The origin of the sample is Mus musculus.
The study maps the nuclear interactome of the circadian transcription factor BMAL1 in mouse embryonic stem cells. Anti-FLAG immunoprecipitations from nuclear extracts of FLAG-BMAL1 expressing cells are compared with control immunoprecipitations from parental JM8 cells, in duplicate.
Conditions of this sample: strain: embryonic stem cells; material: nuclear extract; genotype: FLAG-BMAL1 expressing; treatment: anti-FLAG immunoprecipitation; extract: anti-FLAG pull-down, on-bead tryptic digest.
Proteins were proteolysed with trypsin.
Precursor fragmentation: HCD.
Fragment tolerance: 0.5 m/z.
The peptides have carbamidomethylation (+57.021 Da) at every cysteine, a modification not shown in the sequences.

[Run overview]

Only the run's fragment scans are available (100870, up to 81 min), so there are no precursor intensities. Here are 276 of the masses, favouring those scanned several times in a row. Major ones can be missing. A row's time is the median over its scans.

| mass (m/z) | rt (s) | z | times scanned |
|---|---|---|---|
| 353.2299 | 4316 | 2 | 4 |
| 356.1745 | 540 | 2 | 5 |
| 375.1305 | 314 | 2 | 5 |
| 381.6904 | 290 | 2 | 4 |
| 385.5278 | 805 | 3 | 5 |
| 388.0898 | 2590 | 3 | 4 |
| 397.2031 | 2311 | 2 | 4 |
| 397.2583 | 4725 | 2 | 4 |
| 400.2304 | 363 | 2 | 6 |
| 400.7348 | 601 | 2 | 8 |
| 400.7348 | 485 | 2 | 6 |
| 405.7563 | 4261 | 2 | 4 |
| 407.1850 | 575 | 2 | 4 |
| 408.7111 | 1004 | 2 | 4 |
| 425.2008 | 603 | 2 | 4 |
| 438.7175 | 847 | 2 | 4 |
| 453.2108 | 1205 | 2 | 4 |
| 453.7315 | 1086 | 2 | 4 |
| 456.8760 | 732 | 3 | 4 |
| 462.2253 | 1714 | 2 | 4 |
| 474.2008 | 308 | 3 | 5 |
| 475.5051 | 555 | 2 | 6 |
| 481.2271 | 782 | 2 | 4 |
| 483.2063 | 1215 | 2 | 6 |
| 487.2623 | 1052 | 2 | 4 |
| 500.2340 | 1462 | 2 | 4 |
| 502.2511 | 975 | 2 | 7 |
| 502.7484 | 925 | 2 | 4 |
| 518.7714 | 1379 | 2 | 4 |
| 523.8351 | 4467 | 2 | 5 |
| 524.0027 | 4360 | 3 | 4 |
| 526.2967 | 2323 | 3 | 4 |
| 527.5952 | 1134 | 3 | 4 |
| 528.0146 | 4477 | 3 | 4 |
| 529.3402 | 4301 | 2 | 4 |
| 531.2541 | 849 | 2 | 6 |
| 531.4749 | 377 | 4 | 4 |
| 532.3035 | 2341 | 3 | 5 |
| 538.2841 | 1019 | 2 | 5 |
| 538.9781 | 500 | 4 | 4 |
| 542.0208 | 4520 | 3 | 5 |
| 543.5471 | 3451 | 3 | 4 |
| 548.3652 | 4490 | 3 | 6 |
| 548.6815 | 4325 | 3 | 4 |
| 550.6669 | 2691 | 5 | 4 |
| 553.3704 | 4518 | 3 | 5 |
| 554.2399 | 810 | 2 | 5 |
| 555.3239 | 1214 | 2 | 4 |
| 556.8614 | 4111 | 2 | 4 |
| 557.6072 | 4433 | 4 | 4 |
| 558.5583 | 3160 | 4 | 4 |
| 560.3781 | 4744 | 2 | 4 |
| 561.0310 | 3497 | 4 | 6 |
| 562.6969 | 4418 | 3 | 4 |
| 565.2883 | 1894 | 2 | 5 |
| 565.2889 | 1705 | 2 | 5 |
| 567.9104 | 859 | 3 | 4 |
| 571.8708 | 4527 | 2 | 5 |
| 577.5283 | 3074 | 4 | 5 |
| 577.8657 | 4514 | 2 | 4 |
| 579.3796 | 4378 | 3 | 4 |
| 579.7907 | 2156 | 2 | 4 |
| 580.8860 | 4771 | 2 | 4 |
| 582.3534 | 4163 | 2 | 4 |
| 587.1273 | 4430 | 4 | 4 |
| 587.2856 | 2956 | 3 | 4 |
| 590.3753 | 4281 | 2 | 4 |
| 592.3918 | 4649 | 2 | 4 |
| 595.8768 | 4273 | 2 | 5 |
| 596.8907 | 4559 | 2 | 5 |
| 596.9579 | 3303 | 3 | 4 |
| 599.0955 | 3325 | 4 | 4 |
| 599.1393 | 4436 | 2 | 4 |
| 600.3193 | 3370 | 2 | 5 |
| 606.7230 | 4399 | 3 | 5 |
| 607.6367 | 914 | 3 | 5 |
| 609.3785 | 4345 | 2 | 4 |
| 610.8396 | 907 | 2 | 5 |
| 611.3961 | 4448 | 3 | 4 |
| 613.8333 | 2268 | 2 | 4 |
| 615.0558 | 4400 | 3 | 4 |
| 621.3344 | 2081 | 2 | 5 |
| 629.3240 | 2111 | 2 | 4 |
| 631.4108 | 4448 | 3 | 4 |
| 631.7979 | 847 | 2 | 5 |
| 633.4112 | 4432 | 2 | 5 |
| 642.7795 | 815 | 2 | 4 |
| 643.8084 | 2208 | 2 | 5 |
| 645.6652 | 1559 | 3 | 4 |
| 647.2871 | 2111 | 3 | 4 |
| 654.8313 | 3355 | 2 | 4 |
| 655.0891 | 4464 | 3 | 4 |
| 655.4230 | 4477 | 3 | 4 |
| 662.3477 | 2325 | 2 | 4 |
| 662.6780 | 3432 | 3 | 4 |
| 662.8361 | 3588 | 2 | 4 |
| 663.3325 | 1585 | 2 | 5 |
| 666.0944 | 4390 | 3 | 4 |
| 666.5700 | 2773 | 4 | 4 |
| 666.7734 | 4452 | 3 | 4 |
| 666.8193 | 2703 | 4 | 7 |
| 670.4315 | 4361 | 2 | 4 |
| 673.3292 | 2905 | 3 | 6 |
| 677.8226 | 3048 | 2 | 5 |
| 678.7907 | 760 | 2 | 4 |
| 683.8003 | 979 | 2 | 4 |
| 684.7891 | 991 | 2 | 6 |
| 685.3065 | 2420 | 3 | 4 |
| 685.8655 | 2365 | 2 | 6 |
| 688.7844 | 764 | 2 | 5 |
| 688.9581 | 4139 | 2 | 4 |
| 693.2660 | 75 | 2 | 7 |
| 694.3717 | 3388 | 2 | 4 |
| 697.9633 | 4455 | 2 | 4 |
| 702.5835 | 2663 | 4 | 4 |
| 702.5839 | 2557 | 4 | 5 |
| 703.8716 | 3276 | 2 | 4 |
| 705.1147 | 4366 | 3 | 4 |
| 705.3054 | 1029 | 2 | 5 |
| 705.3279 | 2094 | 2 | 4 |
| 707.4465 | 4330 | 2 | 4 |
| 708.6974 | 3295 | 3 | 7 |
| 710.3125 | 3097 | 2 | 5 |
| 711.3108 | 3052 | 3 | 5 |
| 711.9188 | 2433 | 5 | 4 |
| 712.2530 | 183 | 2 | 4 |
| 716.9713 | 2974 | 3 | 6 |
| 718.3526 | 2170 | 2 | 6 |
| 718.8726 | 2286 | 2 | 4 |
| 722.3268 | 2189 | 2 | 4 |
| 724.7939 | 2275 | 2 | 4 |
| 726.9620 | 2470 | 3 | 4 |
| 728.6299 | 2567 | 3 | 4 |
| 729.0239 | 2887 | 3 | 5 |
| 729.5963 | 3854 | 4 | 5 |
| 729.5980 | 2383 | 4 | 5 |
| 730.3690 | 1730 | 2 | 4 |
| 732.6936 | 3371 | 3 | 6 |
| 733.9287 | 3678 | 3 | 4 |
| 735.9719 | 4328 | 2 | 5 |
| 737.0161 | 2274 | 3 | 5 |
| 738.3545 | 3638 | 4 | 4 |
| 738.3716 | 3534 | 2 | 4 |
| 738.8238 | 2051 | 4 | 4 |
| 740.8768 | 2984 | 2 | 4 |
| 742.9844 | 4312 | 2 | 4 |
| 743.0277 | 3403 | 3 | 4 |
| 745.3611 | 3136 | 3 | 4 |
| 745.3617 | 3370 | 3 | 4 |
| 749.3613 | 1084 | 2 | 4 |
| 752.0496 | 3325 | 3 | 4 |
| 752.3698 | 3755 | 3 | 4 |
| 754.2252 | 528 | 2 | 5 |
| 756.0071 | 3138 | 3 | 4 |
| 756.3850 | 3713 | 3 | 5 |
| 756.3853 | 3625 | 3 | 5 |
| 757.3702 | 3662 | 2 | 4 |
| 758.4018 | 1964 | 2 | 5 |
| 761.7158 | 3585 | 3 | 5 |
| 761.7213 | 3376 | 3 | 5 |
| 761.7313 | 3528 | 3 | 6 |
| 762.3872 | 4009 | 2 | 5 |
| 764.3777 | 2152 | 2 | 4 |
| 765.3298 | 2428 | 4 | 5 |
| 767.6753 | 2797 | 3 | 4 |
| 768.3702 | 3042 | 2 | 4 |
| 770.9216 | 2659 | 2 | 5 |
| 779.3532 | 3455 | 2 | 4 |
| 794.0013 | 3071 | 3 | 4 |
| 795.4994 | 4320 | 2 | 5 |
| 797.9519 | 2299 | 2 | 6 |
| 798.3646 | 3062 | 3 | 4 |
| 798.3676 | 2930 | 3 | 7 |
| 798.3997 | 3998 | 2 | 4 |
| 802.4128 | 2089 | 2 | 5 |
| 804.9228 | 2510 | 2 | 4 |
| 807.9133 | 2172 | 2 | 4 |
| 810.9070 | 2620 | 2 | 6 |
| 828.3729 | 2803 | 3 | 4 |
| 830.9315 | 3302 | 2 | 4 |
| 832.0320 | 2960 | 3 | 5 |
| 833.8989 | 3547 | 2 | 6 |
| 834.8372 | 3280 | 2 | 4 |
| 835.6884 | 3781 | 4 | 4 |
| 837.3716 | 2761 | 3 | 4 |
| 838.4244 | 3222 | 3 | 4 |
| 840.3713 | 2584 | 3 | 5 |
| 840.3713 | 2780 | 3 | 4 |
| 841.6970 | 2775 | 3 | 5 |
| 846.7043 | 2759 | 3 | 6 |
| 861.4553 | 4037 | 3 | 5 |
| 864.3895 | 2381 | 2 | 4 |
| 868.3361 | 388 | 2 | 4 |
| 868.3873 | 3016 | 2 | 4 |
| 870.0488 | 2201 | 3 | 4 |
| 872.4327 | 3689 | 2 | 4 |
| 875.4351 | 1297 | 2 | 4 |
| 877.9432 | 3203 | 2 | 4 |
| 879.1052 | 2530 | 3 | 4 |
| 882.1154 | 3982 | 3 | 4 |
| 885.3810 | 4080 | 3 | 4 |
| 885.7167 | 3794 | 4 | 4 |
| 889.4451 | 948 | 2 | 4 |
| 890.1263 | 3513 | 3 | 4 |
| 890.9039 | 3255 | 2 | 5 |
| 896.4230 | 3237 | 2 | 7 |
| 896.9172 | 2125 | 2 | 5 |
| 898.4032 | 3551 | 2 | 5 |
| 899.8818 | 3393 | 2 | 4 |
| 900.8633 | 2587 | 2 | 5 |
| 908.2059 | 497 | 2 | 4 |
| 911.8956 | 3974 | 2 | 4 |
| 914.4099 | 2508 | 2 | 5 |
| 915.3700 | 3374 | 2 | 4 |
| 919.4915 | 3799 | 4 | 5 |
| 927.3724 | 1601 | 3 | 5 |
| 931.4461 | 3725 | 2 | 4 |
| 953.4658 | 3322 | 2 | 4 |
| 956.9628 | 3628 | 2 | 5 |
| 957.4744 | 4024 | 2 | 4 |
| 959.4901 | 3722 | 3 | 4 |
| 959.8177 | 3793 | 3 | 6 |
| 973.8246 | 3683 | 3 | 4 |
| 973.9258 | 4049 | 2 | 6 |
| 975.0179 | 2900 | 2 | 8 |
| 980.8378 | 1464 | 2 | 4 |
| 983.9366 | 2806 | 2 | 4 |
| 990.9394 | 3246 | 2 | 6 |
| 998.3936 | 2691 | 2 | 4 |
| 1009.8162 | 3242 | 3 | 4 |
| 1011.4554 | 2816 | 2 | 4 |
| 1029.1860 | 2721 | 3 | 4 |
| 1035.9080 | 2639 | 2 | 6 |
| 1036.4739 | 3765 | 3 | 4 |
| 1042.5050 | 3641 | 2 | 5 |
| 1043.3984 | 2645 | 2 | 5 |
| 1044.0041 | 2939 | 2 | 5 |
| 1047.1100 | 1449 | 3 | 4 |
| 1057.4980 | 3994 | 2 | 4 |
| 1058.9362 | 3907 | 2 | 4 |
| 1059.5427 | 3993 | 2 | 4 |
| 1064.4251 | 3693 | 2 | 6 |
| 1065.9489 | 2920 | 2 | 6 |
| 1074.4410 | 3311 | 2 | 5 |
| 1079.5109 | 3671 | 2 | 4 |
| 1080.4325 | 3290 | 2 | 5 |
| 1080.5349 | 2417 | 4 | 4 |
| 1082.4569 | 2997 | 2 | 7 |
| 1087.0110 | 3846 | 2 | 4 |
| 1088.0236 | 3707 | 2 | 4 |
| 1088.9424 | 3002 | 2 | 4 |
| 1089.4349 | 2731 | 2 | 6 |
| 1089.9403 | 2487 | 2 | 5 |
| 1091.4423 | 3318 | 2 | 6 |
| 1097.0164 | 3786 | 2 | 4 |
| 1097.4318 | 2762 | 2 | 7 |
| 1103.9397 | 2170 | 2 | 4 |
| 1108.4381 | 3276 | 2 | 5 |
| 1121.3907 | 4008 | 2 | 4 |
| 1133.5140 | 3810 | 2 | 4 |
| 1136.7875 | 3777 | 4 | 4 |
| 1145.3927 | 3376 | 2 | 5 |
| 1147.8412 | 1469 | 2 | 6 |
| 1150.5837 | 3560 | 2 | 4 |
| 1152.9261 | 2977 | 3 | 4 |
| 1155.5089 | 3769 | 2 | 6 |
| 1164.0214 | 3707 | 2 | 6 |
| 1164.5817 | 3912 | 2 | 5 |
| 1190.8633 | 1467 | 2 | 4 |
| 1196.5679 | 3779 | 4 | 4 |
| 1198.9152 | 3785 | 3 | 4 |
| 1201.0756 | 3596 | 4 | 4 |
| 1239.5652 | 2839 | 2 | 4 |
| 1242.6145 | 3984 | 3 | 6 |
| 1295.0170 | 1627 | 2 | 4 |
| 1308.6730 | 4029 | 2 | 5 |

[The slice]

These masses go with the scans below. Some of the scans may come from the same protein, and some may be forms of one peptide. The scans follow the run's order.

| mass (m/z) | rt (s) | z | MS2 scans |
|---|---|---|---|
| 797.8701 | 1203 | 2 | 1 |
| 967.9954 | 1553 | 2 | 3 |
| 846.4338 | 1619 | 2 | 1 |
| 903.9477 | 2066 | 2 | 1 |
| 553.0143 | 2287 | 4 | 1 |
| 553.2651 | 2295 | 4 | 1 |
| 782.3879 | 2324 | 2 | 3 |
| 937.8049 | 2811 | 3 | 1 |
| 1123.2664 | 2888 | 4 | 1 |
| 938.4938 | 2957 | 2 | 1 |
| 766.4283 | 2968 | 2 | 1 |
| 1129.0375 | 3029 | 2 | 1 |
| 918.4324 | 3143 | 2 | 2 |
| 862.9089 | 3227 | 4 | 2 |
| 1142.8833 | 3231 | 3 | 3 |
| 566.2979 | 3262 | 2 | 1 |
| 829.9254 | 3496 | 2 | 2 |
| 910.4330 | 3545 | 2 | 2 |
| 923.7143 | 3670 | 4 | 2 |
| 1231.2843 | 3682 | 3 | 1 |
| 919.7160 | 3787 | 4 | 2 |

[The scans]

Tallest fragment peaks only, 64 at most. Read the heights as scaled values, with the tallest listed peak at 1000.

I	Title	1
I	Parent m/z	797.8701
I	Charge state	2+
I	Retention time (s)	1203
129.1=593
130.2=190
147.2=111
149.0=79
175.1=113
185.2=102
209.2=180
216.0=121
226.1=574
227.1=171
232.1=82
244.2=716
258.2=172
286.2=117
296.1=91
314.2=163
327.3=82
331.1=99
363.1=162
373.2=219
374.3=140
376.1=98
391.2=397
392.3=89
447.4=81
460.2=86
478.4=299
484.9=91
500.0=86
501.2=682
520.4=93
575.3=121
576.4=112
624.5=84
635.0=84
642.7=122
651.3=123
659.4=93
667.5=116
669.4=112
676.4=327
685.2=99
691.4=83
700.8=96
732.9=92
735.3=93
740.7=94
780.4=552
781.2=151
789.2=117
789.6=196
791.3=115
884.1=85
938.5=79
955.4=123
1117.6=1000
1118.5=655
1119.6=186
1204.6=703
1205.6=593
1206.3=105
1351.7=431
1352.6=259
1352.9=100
Ion assignments:
m/z 244.2: b2
m/z 373.2: b3-H2O
m/z 391.2: b3
m/z 392.3: b3 iso1
m/z 478.4: b4
m/z 520.4: y5
m/z 575.3: b5
m/z 659.4: b6-NH3 or y6-NH3
m/z 676.4: y6 or b6
m/z 740.7: y13++
m/z 789.2: precursor-H2O++
m/z 791.3: y7
m/z 1117.6: y10
m/z 1118.5: y10 iso1
m/z 1204.6: y11
m/z 1205.6: y11 iso1
m/z 1351.7: y12
m/z 1352.6: y12 iso1
Candidates, best first:
- DKFSPTQDRPESST (0.99)

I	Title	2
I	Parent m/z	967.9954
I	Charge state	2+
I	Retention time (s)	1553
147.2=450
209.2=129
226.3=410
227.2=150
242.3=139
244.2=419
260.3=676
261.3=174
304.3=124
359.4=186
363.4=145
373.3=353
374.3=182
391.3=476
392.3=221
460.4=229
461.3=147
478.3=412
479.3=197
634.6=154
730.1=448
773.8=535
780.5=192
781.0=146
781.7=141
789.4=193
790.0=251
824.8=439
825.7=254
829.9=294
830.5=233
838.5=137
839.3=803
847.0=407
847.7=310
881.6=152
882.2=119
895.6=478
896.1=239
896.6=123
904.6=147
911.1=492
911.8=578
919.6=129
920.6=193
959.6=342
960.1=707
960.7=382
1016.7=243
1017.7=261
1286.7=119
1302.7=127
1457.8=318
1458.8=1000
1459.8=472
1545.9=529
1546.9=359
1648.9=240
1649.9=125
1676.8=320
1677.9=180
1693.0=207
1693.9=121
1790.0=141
Compared with scan 1, this peptide measures about 340.25 Da heavier. The peaks in common include scan 1's b2, b3 and b4. Shifted by that mass: scan 1's y10 to 1457.8 (y13 here).
Ion assignments:
m/z 147.2: y1
m/z 226.3: b2-H2O
m/z 242.3: y2-H2O
m/z 244.2: b2
m/z 260.3: y2
m/z 359.4: y3
m/z 363.4: a3
m/z 373.3: b3-H2O
m/z 391.3: b3
m/z 460.4: y4
m/z 478.3: b4
m/z 634.6: y6
m/z 838.5: b15++
m/z 919.6: b8
m/z 1016.7: y9
m/z 1457.8: y13
Candidates, best first:
- DKFSPTQDRPESSTVLK (0.99)

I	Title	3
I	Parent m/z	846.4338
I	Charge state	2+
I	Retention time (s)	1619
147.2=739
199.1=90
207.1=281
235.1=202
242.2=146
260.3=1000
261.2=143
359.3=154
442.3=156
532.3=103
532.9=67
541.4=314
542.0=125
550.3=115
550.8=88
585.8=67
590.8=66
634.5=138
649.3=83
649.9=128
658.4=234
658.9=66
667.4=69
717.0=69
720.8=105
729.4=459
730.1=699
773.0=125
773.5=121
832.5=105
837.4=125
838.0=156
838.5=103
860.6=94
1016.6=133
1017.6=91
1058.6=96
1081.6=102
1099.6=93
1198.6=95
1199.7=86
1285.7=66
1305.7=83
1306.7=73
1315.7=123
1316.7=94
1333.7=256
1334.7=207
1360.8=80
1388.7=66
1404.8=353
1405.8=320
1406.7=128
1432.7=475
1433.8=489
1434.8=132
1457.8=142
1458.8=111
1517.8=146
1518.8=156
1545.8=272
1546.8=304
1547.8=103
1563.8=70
Against scan 2, this peptide measures about 243.12 Da lighter. Shared peaks include scan 2's y1, y2, y3, y6, y9 and y13. Moved by the same mass, divided by the ion's charge: that scan's b4 to 235.1 (b2 here), b15++ to 717.0 (b13++ here).
Ion assignments:
m/z 147.2: y1
m/z 207.1: a2
m/z 235.1: b2
m/z 242.2: y2-H2O
m/z 260.3: y2
m/z 359.3: y3
m/z 442.3: y4-H2O
m/z 634.5: y6
m/z 658.4: b6-H2O
m/z 667.4: b12++
m/z 717.0: b13++
m/z 729.4: y13++
m/z 773.0: y14++
m/z 832.5: b7
m/z 837.4: precursor-H2O++
m/z 860.6: y8
m/z 1016.6: y9
m/z 1017.6: y9 iso1
m/z 1058.6: b9
m/z 1305.7: a12
m/z 1315.7: b12-H2O
m/z 1333.7: b12
m/z 1334.7: b12 iso1
m/z 1360.8: y12
m/z 1404.8: a13
m/z 1432.7: b13
m/z 1433.8: b13 iso1
m/z 1457.8: y13
m/z 1458.8: y13 iso1
m/z 1517.8: a14
m/z 1545.8: b14
m/z 1546.8: b14 iso1
Candidates, best first:
- FSPTQDRPESSTVLK (0.99)

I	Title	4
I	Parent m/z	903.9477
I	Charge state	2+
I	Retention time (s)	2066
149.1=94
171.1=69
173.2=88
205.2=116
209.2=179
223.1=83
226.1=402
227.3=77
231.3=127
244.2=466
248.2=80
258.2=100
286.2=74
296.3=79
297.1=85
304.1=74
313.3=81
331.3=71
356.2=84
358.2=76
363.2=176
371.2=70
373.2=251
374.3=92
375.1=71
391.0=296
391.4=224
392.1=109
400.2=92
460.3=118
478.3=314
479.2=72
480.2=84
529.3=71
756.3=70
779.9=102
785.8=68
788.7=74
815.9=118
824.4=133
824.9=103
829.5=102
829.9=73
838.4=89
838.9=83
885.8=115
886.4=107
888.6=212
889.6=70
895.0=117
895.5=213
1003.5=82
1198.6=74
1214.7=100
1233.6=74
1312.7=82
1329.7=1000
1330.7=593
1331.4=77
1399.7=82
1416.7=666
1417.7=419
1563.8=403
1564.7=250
Compared with scan 2, the neutral mass is about 128.10 Da lighter. The peaks in common include that scan's b2, b3, b4 and b15++. Moved by the same mass: that scan's y3 to 231.3 (y2 here), y9 to 888.6 (y8 here), y13 to 1329.7 (y12 here).
Ion assignments:
m/z 226.1: b2-H2O
m/z 231.3: y2
m/z 244.2: b2
m/z 363.2: a3
m/z 373.2: b3-H2O
m/z 391.4: b3
m/z 460.3: b4-H2O
m/z 478.3: b4
m/z 479.2: b4 iso1
m/z 529.3: b9-H2O++
m/z 838.4: b15++
m/z 888.6: y8
m/z 889.6: y8 iso1
m/z 895.0: precursor-H2O++
m/z 1003.5: y9
m/z 1214.7: y11-H2O
m/z 1312.7: y12-NH3
m/z 1329.7: y12
m/z 1330.7: y12 iso1
m/z 1399.7: y13-NH3
m/z 1416.7: y13
m/z 1417.7: y13 iso1
m/z 1563.8: y14
m/z 1564.7: y14 iso1
Candidates, best first:
- DKFSPTQDRPESSTVL (0.90)

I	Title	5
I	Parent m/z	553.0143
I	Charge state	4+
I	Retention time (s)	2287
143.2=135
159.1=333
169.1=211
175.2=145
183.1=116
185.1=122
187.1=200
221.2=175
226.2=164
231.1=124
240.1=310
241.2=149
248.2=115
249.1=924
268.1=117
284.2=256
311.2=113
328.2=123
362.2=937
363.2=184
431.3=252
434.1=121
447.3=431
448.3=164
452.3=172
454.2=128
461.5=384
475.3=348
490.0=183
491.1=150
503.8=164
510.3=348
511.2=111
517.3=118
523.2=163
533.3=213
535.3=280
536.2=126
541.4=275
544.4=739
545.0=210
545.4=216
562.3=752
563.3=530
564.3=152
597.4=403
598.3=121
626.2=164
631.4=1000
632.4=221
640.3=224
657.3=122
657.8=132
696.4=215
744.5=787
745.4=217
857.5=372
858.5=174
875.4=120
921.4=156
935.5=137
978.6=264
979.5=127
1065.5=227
Ion assignments:
m/z 143.2: b2
m/z 159.1: W immonium
m/z 284.2: y2
m/z 461.5: y8++
m/z 490.0: y9++
m/z 510.3: y4
m/z 511.2: y4 iso1
m/z 523.2: b6-H2O
m/z 533.3: y10++
m/z 541.4: b6
m/z 597.4: y5
m/z 598.3: y5 iso1
m/z 626.2: y11++
m/z 640.3: b7
m/z 696.4: y6
m/z 921.4: y8
m/z 978.6: y9
m/z 979.5: y9 iso1
m/z 1065.5: y10
Candidates, best first:
- AAETPAVASCWSGPQVSPEHK (0.99)

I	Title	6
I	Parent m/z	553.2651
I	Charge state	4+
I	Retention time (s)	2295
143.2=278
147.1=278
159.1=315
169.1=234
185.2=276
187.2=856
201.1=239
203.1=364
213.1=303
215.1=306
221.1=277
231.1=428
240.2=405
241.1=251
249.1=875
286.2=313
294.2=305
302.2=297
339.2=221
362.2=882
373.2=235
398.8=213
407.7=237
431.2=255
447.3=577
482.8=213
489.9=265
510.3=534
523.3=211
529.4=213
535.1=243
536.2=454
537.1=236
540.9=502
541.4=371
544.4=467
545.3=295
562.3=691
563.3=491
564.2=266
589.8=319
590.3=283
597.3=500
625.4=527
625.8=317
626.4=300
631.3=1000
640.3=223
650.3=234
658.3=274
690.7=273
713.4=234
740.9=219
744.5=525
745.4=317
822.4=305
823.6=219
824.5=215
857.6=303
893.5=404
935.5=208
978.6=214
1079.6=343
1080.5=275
Ion assignments:
m/z 143.2: b2
m/z 147.1: y1
m/z 159.1: W immonium
m/z 373.2: b4
m/z 489.9: y9++
m/z 510.3: y4
m/z 523.3: b6-H2O
m/z 541.4: b6
m/z 597.3: y5
m/z 640.3: b7
m/z 740.9: y13-H2O++
m/z 978.6: y9
Candidates, best first:
- AAETPAVASCWSGPQVSPEHK picked at isotope +1 (0.99)

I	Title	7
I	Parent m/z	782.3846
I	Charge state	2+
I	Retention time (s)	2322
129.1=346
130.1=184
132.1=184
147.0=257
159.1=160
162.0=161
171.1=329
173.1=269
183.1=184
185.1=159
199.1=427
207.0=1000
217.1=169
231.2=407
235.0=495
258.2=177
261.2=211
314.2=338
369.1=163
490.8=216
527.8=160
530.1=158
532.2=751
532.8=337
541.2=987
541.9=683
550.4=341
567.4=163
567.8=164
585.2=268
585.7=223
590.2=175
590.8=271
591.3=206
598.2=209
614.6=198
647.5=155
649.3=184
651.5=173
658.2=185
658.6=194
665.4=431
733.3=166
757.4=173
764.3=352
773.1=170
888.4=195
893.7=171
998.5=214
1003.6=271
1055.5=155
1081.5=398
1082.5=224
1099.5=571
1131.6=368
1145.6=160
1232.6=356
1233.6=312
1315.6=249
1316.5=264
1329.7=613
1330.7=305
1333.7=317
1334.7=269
Compared with scan 3, the neutral mass is about 128.10 Da lighter. Shared peaks include scan 3's b2 and b12. Moved by the same mass: that scan's y2 to 132.1 (y1 here), y3 to 231.2 (y2 here), y9 to 888.4 (y8 here), y12 to 1232.6 (y11 here), y13 to 1329.7 (y12 here).
Ion assignments:
m/z 132.1: y1
m/z 207.0: a2
m/z 217.1: b2-H2O
m/z 231.2: y2
m/z 235.0: b2
m/z 314.2: b3-H2O
m/z 658.2: b6-H2O
m/z 665.4: y12++
m/z 888.4: y8
m/z 1003.6: y9
m/z 1131.6: y10
m/z 1145.6: b10
m/z 1232.6: y11
m/z 1233.6: y11 iso1
m/z 1315.6: b12-H2O
m/z 1316.5: b12-NH3
m/z 1329.7: y12
m/z 1330.7: y12 iso1
m/z 1333.7: b12
m/z 1334.7: b12 iso1
Candidates, best first:
- FSPTQDRPESSTVL (0.99)

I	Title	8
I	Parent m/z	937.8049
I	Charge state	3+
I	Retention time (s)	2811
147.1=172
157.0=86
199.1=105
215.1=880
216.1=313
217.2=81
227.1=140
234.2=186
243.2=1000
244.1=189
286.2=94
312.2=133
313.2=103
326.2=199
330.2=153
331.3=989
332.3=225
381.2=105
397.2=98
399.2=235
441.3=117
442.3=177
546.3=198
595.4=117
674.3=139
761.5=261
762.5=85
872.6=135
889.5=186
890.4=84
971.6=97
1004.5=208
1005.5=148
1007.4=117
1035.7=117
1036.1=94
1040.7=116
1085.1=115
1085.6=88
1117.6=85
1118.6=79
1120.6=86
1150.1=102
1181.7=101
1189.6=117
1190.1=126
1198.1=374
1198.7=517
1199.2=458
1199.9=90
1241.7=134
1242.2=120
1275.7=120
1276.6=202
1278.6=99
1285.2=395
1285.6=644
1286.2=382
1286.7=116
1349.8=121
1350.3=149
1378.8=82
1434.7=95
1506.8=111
Ion assignments:
m/z 147.1: y1
m/z 215.1: a2
m/z 234.2: y2
m/z 243.2: b2
m/z 312.2: b3-H2O
m/z 330.2: b3
m/z 331.3: y3
m/z 381.2: y7++
m/z 399.2: b4-H2O
m/z 441.3: y4-H2O
m/z 442.3: y4-NH3
m/z 546.3: y5
m/z 674.3: y6
m/z 761.5: y7
m/z 762.5: y7 iso1
m/z 889.5: y8
m/z 890.4: y8 iso1
m/z 1004.5: y9
m/z 1005.5: y9 iso1
m/z 1035.7: y19++
m/z 1085.1: y20++
m/z 1117.6: y10
m/z 1150.1: y21++
m/z 1198.1: y22++
m/z 1275.7: y12
m/z 1285.2: y24++
m/z 1349.8: y25++
Candidates, best first:
- IESSPEVEERPAVLSALDQSQSQPSK (0.99)

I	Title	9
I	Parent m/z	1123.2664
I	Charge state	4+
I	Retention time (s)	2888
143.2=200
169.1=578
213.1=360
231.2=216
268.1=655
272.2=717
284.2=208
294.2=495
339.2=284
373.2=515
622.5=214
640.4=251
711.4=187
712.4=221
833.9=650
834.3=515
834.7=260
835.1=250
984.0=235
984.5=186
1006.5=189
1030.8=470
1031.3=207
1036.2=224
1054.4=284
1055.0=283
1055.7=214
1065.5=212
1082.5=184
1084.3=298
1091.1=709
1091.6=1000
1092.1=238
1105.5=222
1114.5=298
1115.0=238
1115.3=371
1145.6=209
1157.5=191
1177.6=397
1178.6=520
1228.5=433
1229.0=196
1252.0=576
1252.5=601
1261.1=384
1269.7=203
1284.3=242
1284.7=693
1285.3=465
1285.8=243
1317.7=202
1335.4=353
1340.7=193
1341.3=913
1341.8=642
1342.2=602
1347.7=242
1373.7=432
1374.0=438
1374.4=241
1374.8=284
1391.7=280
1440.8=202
Ion assignments:
m/z 143.2: b2
m/z 272.2: b3
m/z 294.2: y2
m/z 373.2: b4
m/z 622.5: b7-H2O
m/z 640.4: b7
m/z 711.4: b8
m/z 833.9: y14++
m/z 1036.2: y26+++
m/z 1178.6: y30+++
m/z 1252.0: b24-H3PO4++ or y33-H3PO4+++
m/z 1341.3: y35+++
m/z 1373.7: y36+++
Candidates, best first:
- AAETPAVASCWSGPQVS(ph)PEHKELSHSPPRENSFESSLEFK (0.30)
- AAETPAVASCWSGPQVSPEHKELSHS(ph)PPRENSFESSLEFK (0.25)
- AAETPAVASCWSGPQVSPEHKELS(ph)HSPPRENSFESSLEFK (0.10)
- AAETPAVASCWS(ph)GPQVSPEHKELSHSPPRENSFESSLEFK (0.05)
The peaks do not settle the modification site.

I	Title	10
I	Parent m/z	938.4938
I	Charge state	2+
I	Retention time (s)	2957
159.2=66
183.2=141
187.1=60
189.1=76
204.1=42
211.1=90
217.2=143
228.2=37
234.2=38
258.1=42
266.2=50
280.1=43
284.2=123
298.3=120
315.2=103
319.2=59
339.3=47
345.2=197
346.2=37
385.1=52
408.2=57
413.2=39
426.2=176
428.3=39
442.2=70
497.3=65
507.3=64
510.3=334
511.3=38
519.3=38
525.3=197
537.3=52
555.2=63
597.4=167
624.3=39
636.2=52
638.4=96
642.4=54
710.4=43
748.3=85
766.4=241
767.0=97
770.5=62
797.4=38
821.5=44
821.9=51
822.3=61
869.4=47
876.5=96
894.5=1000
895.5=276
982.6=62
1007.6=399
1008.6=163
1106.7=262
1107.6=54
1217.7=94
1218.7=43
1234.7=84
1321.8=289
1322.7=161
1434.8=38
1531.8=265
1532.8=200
Ion assignments:
m/z 189.1: a2
m/z 217.2: b2
m/z 266.2: y2-H2O
m/z 284.2: y2
m/z 345.2: b3
m/z 413.2: y3
m/z 442.2: b4
m/z 510.3: y4
m/z 511.3: y4 iso1
m/z 537.3: b5-H2O
m/z 555.2: b5
m/z 597.4: y5
m/z 624.3: b6-H2O
m/z 642.4: b6
m/z 710.4: y6
m/z 766.4: y14++
m/z 770.5: b7
m/z 797.4: y7
m/z 821.5: y15-H2O++
m/z 869.4: b8
m/z 876.5: y8-H2O
m/z 894.5: y8
m/z 895.5: y8 iso1
m/z 982.6: b9
m/z 1007.6: y9
m/z 1008.6: y9 iso1
m/z 1106.7: y10
m/z 1107.6: y10 iso1
m/z 1217.7: y11-NH3
m/z 1218.7: y11-NH3 iso1
m/z 1234.7: y11
m/z 1321.8: y12
m/z 1322.7: y12 iso1
m/z 1434.8: y13
m/z 1531.8: y14
m/z 1532.8: y14 iso1
Candidates, best first:
- SEQPLSQVLPSLSPEHK (0.99)

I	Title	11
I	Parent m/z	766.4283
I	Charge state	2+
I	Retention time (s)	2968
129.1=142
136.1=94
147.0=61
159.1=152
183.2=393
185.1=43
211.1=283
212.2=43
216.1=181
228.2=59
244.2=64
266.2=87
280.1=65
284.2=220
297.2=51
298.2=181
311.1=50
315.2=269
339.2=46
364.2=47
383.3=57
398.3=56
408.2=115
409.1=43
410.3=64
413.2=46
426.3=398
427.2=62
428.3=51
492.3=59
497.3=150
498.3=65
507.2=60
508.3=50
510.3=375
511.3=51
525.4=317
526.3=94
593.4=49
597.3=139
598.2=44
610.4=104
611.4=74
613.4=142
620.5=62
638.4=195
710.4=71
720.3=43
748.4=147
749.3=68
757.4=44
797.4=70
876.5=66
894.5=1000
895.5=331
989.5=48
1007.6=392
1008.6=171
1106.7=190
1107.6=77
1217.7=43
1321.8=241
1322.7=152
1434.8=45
Compared with scan 10, the neutral mass is about 344.13 Da lighter. Recurring here: that scan's y5, y6, y7, y8, y9, y10, y12 and y13. Shifted by that mass: that scan's b5 to 211.1 (b2 here), b6 to 298.2 (b3 here), b7 to 426.3 (b4 here), b8 to 525.4 (b5 here), b9 to 638.4 (b6 here).
Ion assignments:
m/z 129.1: y1-H2O
m/z 147.0: y1
m/z 183.2: a2
m/z 211.1: b2
m/z 266.2: y2-H2O
m/z 280.1: b3-H2O
m/z 284.2: y2
m/z 298.2: b3
m/z 398.3: a4
m/z 408.2: b4-H2O
m/z 413.2: y3
m/z 426.3: b4
m/z 427.2: b4 iso1
m/z 492.3: y4-H2O
m/z 497.3: a5
m/z 507.2: b5-H2O
m/z 510.3: y4
m/z 511.3: y4 iso1
m/z 525.4: b5
m/z 526.3: b5 iso1
m/z 597.3: y5
m/z 598.2: y5 iso1
m/z 610.4: a6
m/z 620.5: b6-H2O
m/z 638.4: b6
m/z 710.4: y6
m/z 757.4: precursor-H2O++
m/z 797.4: y7
m/z 876.5: y8-H2O
m/z 894.5: y8
m/z 895.5: y8 iso1
m/z 989.5: y9-H2O
m/z 1007.6: y9
m/z 1008.6: y9 iso1
m/z 1106.7: y10
m/z 1107.6: y10 iso1
m/z 1217.7: y11-NH3
m/z 1321.8: y12
m/z 1322.7: y12 iso1
m/z 1434.8: y13
Candidates, best first:
- PLSQVLPSLSPEHK (0.99)

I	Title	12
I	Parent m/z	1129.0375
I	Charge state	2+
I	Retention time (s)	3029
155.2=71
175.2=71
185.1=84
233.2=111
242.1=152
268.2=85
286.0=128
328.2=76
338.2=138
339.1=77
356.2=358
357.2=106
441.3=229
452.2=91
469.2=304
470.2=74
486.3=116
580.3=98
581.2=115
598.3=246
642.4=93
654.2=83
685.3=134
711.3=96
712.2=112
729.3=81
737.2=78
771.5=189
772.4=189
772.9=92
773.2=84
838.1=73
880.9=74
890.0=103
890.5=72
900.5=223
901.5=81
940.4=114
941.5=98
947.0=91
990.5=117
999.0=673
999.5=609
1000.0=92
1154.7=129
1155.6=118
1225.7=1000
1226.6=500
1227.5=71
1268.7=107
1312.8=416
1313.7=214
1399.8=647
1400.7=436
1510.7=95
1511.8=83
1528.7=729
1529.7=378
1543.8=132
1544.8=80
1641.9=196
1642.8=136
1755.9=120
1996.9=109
Ion assignments:
m/z 233.2: a2
m/z 486.3: y5
m/z 598.3: b6-H2O
m/z 642.4: y6
m/z 711.3: b7-H2O
m/z 712.2: b7-NH3
m/z 729.3: b7
m/z 771.5: y7
m/z 900.5: y8
m/z 901.5: y8 iso1
m/z 999.0: y19++
m/z 999.5: y9
m/z 1225.7: y11
m/z 1226.6: y11 iso1
m/z 1312.8: y12
m/z 1313.7: y12 iso1
m/z 1399.8: y13
m/z 1400.7: y13 iso1
m/z 1510.7: y14-H2O
m/z 1528.7: y14
m/z 1529.7: y14 iso1
m/z 1641.9: y15
m/z 1642.8: y15 iso1
m/z 1755.9: y16
m/z 1996.9: y19
Candidates, best first:
- EMPGSNIESSPEVEERPAVLS (0.99)

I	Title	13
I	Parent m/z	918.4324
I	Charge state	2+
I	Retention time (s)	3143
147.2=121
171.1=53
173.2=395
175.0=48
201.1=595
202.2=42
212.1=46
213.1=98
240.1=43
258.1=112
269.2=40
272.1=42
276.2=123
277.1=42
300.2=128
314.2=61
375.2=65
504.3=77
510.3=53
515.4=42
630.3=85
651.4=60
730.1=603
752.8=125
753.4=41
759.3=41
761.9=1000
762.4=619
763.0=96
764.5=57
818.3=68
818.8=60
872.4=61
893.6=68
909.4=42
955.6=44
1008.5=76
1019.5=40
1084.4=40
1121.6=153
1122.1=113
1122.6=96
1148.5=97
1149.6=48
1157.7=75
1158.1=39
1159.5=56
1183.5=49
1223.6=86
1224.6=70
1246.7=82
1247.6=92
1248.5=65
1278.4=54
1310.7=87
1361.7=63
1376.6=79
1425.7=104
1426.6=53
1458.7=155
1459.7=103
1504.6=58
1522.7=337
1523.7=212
Ion assignments:
m/z 147.2: y1
m/z 173.2: a2
m/z 201.1: b2
m/z 258.1: y2-H2O
m/z 276.2: y2
m/z 314.2: b3
m/z 375.2: y3
m/z 504.3: y4
m/z 651.4: y5
m/z 752.8: y13-H2O++
m/z 761.9: y13++
m/z 764.5: y6
m/z 818.3: y14++
m/z 893.6: y7
m/z 909.4: precursor-H2O++
m/z 1008.5: y8
m/z 1157.7: a11
m/z 1223.6: y10
m/z 1224.6: y10 iso1
m/z 1310.7: y11
m/z 1425.7: y12
m/z 1426.6: y12 iso1
m/z 1522.7: y13
m/z 1523.7: y13 iso1
Candidates, best first:
- SLLPN(deam)SSQDELM(ox)EVEK (0.95)

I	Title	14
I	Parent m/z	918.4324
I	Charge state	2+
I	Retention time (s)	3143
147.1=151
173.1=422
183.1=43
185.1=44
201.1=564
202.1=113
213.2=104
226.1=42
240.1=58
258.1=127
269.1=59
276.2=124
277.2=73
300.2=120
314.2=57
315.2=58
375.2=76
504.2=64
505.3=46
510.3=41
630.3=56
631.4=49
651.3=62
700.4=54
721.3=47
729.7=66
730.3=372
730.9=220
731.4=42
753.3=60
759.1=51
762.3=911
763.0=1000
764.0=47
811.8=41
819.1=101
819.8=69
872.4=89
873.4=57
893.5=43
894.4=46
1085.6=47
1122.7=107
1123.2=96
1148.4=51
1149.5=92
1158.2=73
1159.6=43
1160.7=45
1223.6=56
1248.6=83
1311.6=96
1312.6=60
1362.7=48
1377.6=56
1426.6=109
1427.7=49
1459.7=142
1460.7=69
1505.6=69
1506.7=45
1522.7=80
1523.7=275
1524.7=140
The same precursor as scan 13 and at about the same time. The peaks in common include scan 13's y2, y3, y4, y5, y7, y10, y13 and y13++.
Ion assignments:
m/z 147.1: y1
m/z 173.1: a2
m/z 183.1: b2-H2O
m/z 201.1: b2
m/z 258.1: y2-H2O
m/z 276.2: y2
m/z 314.2: b3
m/z 375.2: y3
m/z 504.2: y4
m/z 651.3: y5
m/z 700.4: b7
m/z 762.3: y13++
m/z 893.5: y7
m/z 1223.6: y10
m/z 1505.6: y13-NH3
m/z 1506.7: y13-NH3 iso1
m/z 1522.7: y13
Candidates, best first:
- SLLPN(deam)SSQDELM(ox)EVEK (0.80)
- SLLPNSSQ(deam)DELM(ox)EVEK (0.15)
The peaks do not settle the modification site.

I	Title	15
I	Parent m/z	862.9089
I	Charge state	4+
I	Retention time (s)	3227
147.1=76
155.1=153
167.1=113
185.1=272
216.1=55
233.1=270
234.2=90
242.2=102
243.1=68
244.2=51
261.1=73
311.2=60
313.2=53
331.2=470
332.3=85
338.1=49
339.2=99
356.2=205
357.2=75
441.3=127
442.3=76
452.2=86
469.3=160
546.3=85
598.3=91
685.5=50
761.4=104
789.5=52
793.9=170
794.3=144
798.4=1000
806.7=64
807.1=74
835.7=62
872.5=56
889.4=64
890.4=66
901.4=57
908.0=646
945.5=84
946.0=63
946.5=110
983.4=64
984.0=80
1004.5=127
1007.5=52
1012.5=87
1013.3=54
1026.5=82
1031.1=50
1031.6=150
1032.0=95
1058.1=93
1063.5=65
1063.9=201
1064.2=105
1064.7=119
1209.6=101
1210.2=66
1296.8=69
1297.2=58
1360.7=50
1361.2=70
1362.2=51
Relative to scan 8, the neutral mass is about 637.21 Da heavier. The peaks in common include scan 8's y1, y3, y5, y7 and y8.
Ion assignments:
m/z 147.1: y1
m/z 216.1: y2-H2O
m/z 233.1: a2
m/z 261.1: b2
m/z 313.2: y3-H2O
m/z 331.2: y3
m/z 441.3: y4-H2O
m/z 546.3: y5
m/z 598.3: b6-H2O
m/z 761.4: y7
m/z 835.7: y23+++
m/z 872.5: y8-NH3
m/z 889.4: y8
m/z 945.5: b9 or y26+++
m/z 983.4: y27+++
m/z 1004.5: a10
m/z 1012.5: y28+++
m/z 1026.5: y9
m/z 1031.6: y29+++
m/z 1063.9: y30+++
m/z 1209.6: y22++
m/z 1360.7: y25++
Candidates, best first:
- EMPGSNIESSPEVEERPAVLSALDQSQSQPSK plus a sodium ion in place of a proton (+21.982 Da), site not determined (0.90)

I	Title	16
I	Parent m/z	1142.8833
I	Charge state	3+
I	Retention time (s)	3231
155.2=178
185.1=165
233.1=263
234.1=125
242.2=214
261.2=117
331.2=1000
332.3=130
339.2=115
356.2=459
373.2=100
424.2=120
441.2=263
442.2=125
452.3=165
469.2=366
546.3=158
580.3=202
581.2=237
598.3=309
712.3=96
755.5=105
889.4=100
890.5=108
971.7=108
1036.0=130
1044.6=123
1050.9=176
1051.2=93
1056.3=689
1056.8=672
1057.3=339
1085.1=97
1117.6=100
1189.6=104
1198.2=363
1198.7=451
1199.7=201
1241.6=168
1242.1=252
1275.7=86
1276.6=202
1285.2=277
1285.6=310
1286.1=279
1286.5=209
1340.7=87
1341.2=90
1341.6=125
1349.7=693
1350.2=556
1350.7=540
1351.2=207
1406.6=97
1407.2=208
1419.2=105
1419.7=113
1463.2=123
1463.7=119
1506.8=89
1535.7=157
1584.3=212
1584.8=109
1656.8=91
Against scan 15, the neutral mass is about 21.98 Da lighter. Recurring here: that scan's b2, y3, y5 and y8. Moved by the same mass, divided by the ion's charge: that scan's y22++ to 1198.2, y25++ to 1349.7, y30+++ to 1056.3.
Ion assignments:
m/z 233.1: a2
m/z 261.2: b2
m/z 331.2: y3
m/z 441.2: y4-H2O
m/z 546.3: y5
m/z 598.3: b6-H2O
m/z 712.3: b7-NH3
m/z 889.4: y8
m/z 1036.0: y19++
m/z 1056.3: y30+++
m/z 1085.1: y20++
m/z 1117.6: y10
m/z 1198.2: y22++
m/z 1242.1: y23++
m/z 1275.7: y12
m/z 1285.6: y24++
m/z 1340.7: y25-H2O++ or b13-NH3
m/z 1349.7: y25++
m/z 1406.6: y26++
m/z 1463.2: y27++
m/z 1506.8: y28++
m/z 1535.7: y29++
Candidates, best first:
- EMPGSNIESSPEVEERPAVLSALDQSQSQPSK (0.99)

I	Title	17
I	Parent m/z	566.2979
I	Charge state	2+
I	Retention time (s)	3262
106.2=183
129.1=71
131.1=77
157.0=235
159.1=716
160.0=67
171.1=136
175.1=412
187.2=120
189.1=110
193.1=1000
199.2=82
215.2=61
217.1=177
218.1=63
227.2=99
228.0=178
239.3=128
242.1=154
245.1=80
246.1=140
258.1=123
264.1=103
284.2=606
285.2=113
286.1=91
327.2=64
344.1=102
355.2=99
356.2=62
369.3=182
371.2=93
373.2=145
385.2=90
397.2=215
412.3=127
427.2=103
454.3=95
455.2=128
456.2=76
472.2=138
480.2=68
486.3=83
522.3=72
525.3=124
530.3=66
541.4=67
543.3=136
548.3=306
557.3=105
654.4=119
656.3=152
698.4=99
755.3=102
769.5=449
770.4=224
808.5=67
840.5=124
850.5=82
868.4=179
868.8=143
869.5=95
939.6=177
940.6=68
Ion assignments:
m/z 106.2: y1
m/z 171.1: b2
m/z 175.1: y2-H2O
m/z 193.1: y2
m/z 246.1: y3-H2O
m/z 264.1: y3
m/z 284.2: b3
m/z 369.3: a4
m/z 397.2: b4
m/z 525.3: b5
m/z 557.3: precursor-H2O++
m/z 654.4: b6
m/z 769.5: b7
m/z 770.4: b7 iso1
m/z 850.5: b8-H2O
m/z 868.4: b8
m/z 939.6: b9
m/z 940.6: b9 iso1
Candidates, best first:
- LGLIQEDVASS (0.99)

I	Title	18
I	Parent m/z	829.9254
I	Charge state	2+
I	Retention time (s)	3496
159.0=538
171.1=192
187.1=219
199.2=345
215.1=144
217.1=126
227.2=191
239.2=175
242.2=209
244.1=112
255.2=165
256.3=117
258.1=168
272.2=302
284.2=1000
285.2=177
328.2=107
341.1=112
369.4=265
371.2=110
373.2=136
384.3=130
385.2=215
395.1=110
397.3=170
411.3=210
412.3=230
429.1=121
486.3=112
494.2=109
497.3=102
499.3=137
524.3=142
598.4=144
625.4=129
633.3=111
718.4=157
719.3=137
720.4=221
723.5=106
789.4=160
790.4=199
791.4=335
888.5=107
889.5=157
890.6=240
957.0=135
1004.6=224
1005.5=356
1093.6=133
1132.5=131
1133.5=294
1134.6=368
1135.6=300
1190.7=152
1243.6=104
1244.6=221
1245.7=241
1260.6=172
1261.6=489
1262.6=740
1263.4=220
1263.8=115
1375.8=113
Relative to scan 17, the neutral mass is about 527.25 Da heavier. Shared peaks include that scan's b2, b3 and b4.
Ion assignments:
m/z 171.1: b2
m/z 272.2: y2
m/z 284.2: b3
m/z 369.4: a4
m/z 385.2: y3
m/z 397.3: b4
m/z 719.3: y6
m/z 790.4: y7
m/z 889.5: y8
m/z 1004.6: y9
m/z 1133.5: y10
m/z 1244.6: y11-H2O
m/z 1262.6: y11
m/z 1375.8: y12
Candidates, best first:
- LGLIQ(deam)EDVASSCIPR (0.55)

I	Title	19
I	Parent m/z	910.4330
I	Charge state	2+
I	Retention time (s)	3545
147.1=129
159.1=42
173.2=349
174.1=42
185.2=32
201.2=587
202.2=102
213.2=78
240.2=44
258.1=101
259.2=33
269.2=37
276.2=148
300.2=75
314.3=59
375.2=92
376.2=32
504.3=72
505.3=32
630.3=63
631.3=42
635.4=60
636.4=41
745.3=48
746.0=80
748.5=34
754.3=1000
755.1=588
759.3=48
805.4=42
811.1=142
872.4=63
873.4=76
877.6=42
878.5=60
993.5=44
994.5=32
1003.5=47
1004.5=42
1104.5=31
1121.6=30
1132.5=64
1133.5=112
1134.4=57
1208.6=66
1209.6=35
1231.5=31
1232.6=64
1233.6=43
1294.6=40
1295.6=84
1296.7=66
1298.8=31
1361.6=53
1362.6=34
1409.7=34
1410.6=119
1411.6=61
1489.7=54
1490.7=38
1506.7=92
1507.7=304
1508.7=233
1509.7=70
Ion assignments:
m/z 147.1: y1
m/z 173.2: a2
m/z 201.2: b2
m/z 258.1: y2-H2O
m/z 276.2: y2
m/z 314.3: b3
m/z 375.2: y3
m/z 376.2: y3 iso1
m/z 504.3: y4
m/z 505.3: y4 iso1
m/z 635.4: y5
m/z 748.5: y6
m/z 877.6: y7
m/z 1104.5: y9-NH3
m/z 1121.6: y9
m/z 1208.6: y10
m/z 1209.6: y10 iso1
m/z 1295.6: y11
m/z 1296.7: y11 iso1
m/z 1409.7: y12
m/z 1489.7: y13-NH3
m/z 1490.7: y13-NH3 iso1
m/z 1506.7: y13
Candidates, best first:
- SLLPNSSQ(deam)DELMEVEK (0.40)

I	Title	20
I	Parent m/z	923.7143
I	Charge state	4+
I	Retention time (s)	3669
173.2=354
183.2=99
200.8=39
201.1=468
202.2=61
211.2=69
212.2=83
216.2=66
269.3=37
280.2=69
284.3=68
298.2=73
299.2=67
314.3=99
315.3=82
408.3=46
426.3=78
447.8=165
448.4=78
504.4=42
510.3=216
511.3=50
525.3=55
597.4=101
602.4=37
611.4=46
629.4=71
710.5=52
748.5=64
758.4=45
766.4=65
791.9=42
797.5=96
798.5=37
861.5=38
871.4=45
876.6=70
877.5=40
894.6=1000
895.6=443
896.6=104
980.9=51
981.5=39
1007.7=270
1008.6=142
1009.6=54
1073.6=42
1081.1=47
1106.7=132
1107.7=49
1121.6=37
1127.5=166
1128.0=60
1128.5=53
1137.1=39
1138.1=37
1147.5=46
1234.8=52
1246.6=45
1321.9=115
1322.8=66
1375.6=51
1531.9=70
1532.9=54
Relative to scan 10, the neutral mass is about 1815.86 Da heavier. Recurring here: scan 10's y6, y7, y8, y9, y10, y11, y12 and y14.
Ion assignments:
m/z 173.2: a2
m/z 183.2: b2-H2O
m/z 201.1: b2
m/z 284.3: y2
m/z 314.3: b3
m/z 447.8: y8++
m/z 504.4: y9++
m/z 510.3: y4
m/z 511.3: y4 iso1
m/z 525.3: b5
m/z 597.4: y5
m/z 710.5: y6
m/z 797.5: y7
m/z 798.5: y7 iso1
m/z 876.6: y8-H2O
m/z 877.5: y8-H2O iso1
m/z 894.6: y8
m/z 895.6: y8 iso1
m/z 1007.7: y9
m/z 1008.6: y9 iso1
m/z 1081.1: b19++
m/z 1106.7: y10
m/z 1234.8: y11
m/z 1321.9: y12
m/z 1322.8: y12 iso1
m/z 1531.9: y14
m/z 1532.9: y14 iso1
Candidates, best first:
- SLLPNSSQDELM(ox)EVEKSEQPLSQVLPSLSPEHK (0.90)

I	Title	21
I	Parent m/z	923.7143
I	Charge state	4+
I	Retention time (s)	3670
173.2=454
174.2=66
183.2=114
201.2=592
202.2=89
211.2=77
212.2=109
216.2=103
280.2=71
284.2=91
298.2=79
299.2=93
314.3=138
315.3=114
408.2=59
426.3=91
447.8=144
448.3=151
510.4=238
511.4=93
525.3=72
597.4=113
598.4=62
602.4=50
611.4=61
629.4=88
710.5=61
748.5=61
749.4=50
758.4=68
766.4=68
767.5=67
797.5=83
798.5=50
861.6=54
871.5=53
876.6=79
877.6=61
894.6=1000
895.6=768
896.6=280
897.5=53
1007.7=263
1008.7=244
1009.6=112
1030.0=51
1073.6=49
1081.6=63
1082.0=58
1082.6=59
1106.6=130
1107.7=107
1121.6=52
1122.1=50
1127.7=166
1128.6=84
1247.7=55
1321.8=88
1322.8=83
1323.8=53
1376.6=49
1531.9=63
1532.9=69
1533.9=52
Same precursor as scan 20 and at about the same time. Shared peaks include that scan's y6, y7, y8, y8++, y9, y10, y12 and y14.
Ion assignments:
m/z 173.2: a2
m/z 183.2: b2-H2O
m/z 201.2: b2
m/z 284.2: y2
m/z 299.2: y5++
m/z 314.3: b3
m/z 447.8: y8++
m/z 510.4: y4
m/z 511.4: y4 iso1
m/z 525.3: b5
m/z 597.4: y5
m/z 710.5: y6
m/z 766.4: y14++
m/z 797.5: y7
m/z 798.5: y7 iso1
m/z 894.6: y8
m/z 1007.7: y9
m/z 1106.6: y10
m/z 1107.7: y10 iso1
m/z 1321.8: y12
m/z 1322.8: y12 iso1
m/z 1531.9: y14
Candidates, best first:
- SLLPNSSQDELM(ox)EVEKSEQPLSQVLPSLSPEHK (0.90)

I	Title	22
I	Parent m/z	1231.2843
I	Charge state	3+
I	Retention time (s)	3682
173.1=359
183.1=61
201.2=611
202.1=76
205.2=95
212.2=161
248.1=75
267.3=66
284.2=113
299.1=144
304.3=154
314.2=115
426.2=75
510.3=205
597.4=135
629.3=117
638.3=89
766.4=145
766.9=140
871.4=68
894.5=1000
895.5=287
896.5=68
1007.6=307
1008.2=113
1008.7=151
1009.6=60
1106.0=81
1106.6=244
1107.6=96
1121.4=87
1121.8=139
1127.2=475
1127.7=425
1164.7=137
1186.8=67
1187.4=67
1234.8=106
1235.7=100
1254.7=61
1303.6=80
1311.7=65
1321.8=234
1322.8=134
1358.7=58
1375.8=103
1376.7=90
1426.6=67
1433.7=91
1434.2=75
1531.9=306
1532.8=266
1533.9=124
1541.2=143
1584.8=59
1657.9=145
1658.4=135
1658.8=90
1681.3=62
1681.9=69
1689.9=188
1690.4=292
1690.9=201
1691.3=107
Same neutral mass as scan 20, in a different charge state and at about the same time. Shared peaks include scan 20's y2, y4, y8, y9, y10, y11, y12 and y14.
Ion assignments:
m/z 173.1: a2
m/z 183.1: b2-H2O
m/z 201.2: b2
m/z 267.3: y2-NH3
m/z 284.2: y2
m/z 299.1: y5++
m/z 314.2: b3
m/z 510.3: y4
m/z 597.4: y5 or y16+++
m/z 766.4: y14++
m/z 894.5: y8
m/z 895.5: y8 iso1
m/z 1007.6: y9
m/z 1008.2: b18-H2O++
m/z 1106.6: y10
m/z 1107.6: y10 iso1
m/z 1127.2: y30+++
m/z 1164.7: y31+++
m/z 1234.8: y11
m/z 1235.7: y11 iso1
m/z 1254.7: y22++
m/z 1321.8: y12
m/z 1322.8: y12 iso1
m/z 1375.8: y24++
m/z 1433.7: y25++
m/z 1531.9: y14
m/z 1532.8: y14 iso1
m/z 1541.2: y27++
m/z 1689.9: y30++
Candidates, best first:
- SLLPNSSQDELM(ox)EVEKSEQPLSQVLPSLSPEHK (0.90)

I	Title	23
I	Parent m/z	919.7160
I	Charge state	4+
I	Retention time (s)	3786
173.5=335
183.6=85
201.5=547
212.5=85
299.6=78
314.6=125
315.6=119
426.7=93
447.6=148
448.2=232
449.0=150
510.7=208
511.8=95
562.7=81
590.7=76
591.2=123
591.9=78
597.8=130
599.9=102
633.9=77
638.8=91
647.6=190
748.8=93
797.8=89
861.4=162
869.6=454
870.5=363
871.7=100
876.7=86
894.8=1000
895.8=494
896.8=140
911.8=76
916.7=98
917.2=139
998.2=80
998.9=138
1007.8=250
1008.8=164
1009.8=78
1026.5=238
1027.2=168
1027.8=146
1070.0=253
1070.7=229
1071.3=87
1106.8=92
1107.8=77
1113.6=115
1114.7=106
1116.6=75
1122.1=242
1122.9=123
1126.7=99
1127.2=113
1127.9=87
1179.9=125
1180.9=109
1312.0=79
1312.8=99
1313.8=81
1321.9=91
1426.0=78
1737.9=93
Relative to scan 20, this peptide measures about 15.99 Da lighter. The peaks in common include that scan's y4, y5, y7, y8, y8++, y9, y10 and y12.
Ion assignments:
m/z 173.5: a2
m/z 183.6: b2-H2O
m/z 201.5: b2
m/z 299.6: y5++
m/z 314.6: b3
m/z 448.2: y8++
m/z 510.7: y4
m/z 511.8: y4 iso1
m/z 597.8: y5
m/z 797.8: y7
m/z 869.6: y23+++
m/z 876.7: y8-H2O
m/z 894.8: y8
m/z 895.8: y8 iso1
m/z 1007.8: y9
m/z 1008.8: y9 iso1
m/z 1106.8: y10
m/z 1107.8: y10 iso1
m/z 1321.9: y12
Candidates, best first:
- SLLPNSSQDELMEVEKSEQPLSQVLPSLSPEHK (0.90)

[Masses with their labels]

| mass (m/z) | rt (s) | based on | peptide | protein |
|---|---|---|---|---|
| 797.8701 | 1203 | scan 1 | DKFSPTQDRPESST | Srrm2 |
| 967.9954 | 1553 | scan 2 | DKFSPTQDRPESSTVLK | Srrm2 |
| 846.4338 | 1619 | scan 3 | FSPTQDRPESSTVLK | Srrm2 |
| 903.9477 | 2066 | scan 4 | DKFSPTQDRPESSTVL | Srrm2 |
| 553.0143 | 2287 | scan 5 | AAETPAVASCWSGPQVSPEHK | Srrm2 |
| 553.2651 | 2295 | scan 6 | AAETPAVASCWSGPQVSPEHK picked at isotope +1 | Srrm2 |
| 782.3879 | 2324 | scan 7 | FSPTQDRPESSTVL | Srrm2 |
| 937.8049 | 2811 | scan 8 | IESSPEVEERPAVLSALDQSQSQPSK | Srrm2 |
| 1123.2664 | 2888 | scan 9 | AAETPAVASCWSGPQVS(ph)PEHKELSHSPPRENSFESSLEFK (only a guess) | Srrm2, if the peptide is right |
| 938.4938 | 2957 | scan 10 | SEQPLSQVLPSLSPEHK | Srrm2 |
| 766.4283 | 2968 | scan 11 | PLSQVLPSLSPEHK | Srrm2 |
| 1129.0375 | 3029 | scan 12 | EMPGSNIESSPEVEERPAVLS | Srrm2 |
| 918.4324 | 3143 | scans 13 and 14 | SLLPN(deam)SSQDELM(ox)EVEK | Srrm2 |
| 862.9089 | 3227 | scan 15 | EMPGSNIESSPEVEERPAVLSALDQSQSQPSK plus a sodium ion in place of a proton (+21.982 Da), site not determined | Srrm2 |
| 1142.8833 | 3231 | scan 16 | EMPGSNIESSPEVEERPAVLSALDQSQSQPSK | Srrm2 |
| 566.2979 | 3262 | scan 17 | LGLIQEDVASS | Srrm2 |
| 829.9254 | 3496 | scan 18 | LGLIQ(deam)EDVASSCIPR (uncertain) | Srrm2, if the peptide is right |
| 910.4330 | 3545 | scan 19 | SLLPNSSQ(deam)DELMEVEK (only a guess) | Srrm2, if the peptide is right |
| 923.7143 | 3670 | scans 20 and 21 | SLLPNSSQDELM(ox)EVEKSEQPLSQVLPSLSPEHK | Srrm2 |
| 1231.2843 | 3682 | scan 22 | SLLPNSSQDELM(ox)EVEKSEQPLSQVLPSLSPEHK | Srrm2 |
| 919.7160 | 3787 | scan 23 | SLLPNSSQDELMEVEKSEQPLSQVLPSLSPEHK | Srrm2 |

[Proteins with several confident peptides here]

- Scans 1, 2, 3, 4, 5, 6, 7, 8, 10, 11, 12, 13, 14, 15, 16, 17, 20, 21, 22 and 23: 14 peptides of Serine/arginine repetitive matrix protein 2 (Srrm2, Q8BTI8). These scans cover residues 1133-1143, 1148-1164 and 1188-1273 of its 2703 residues. Scans 9, 18 and 19 may belong here too.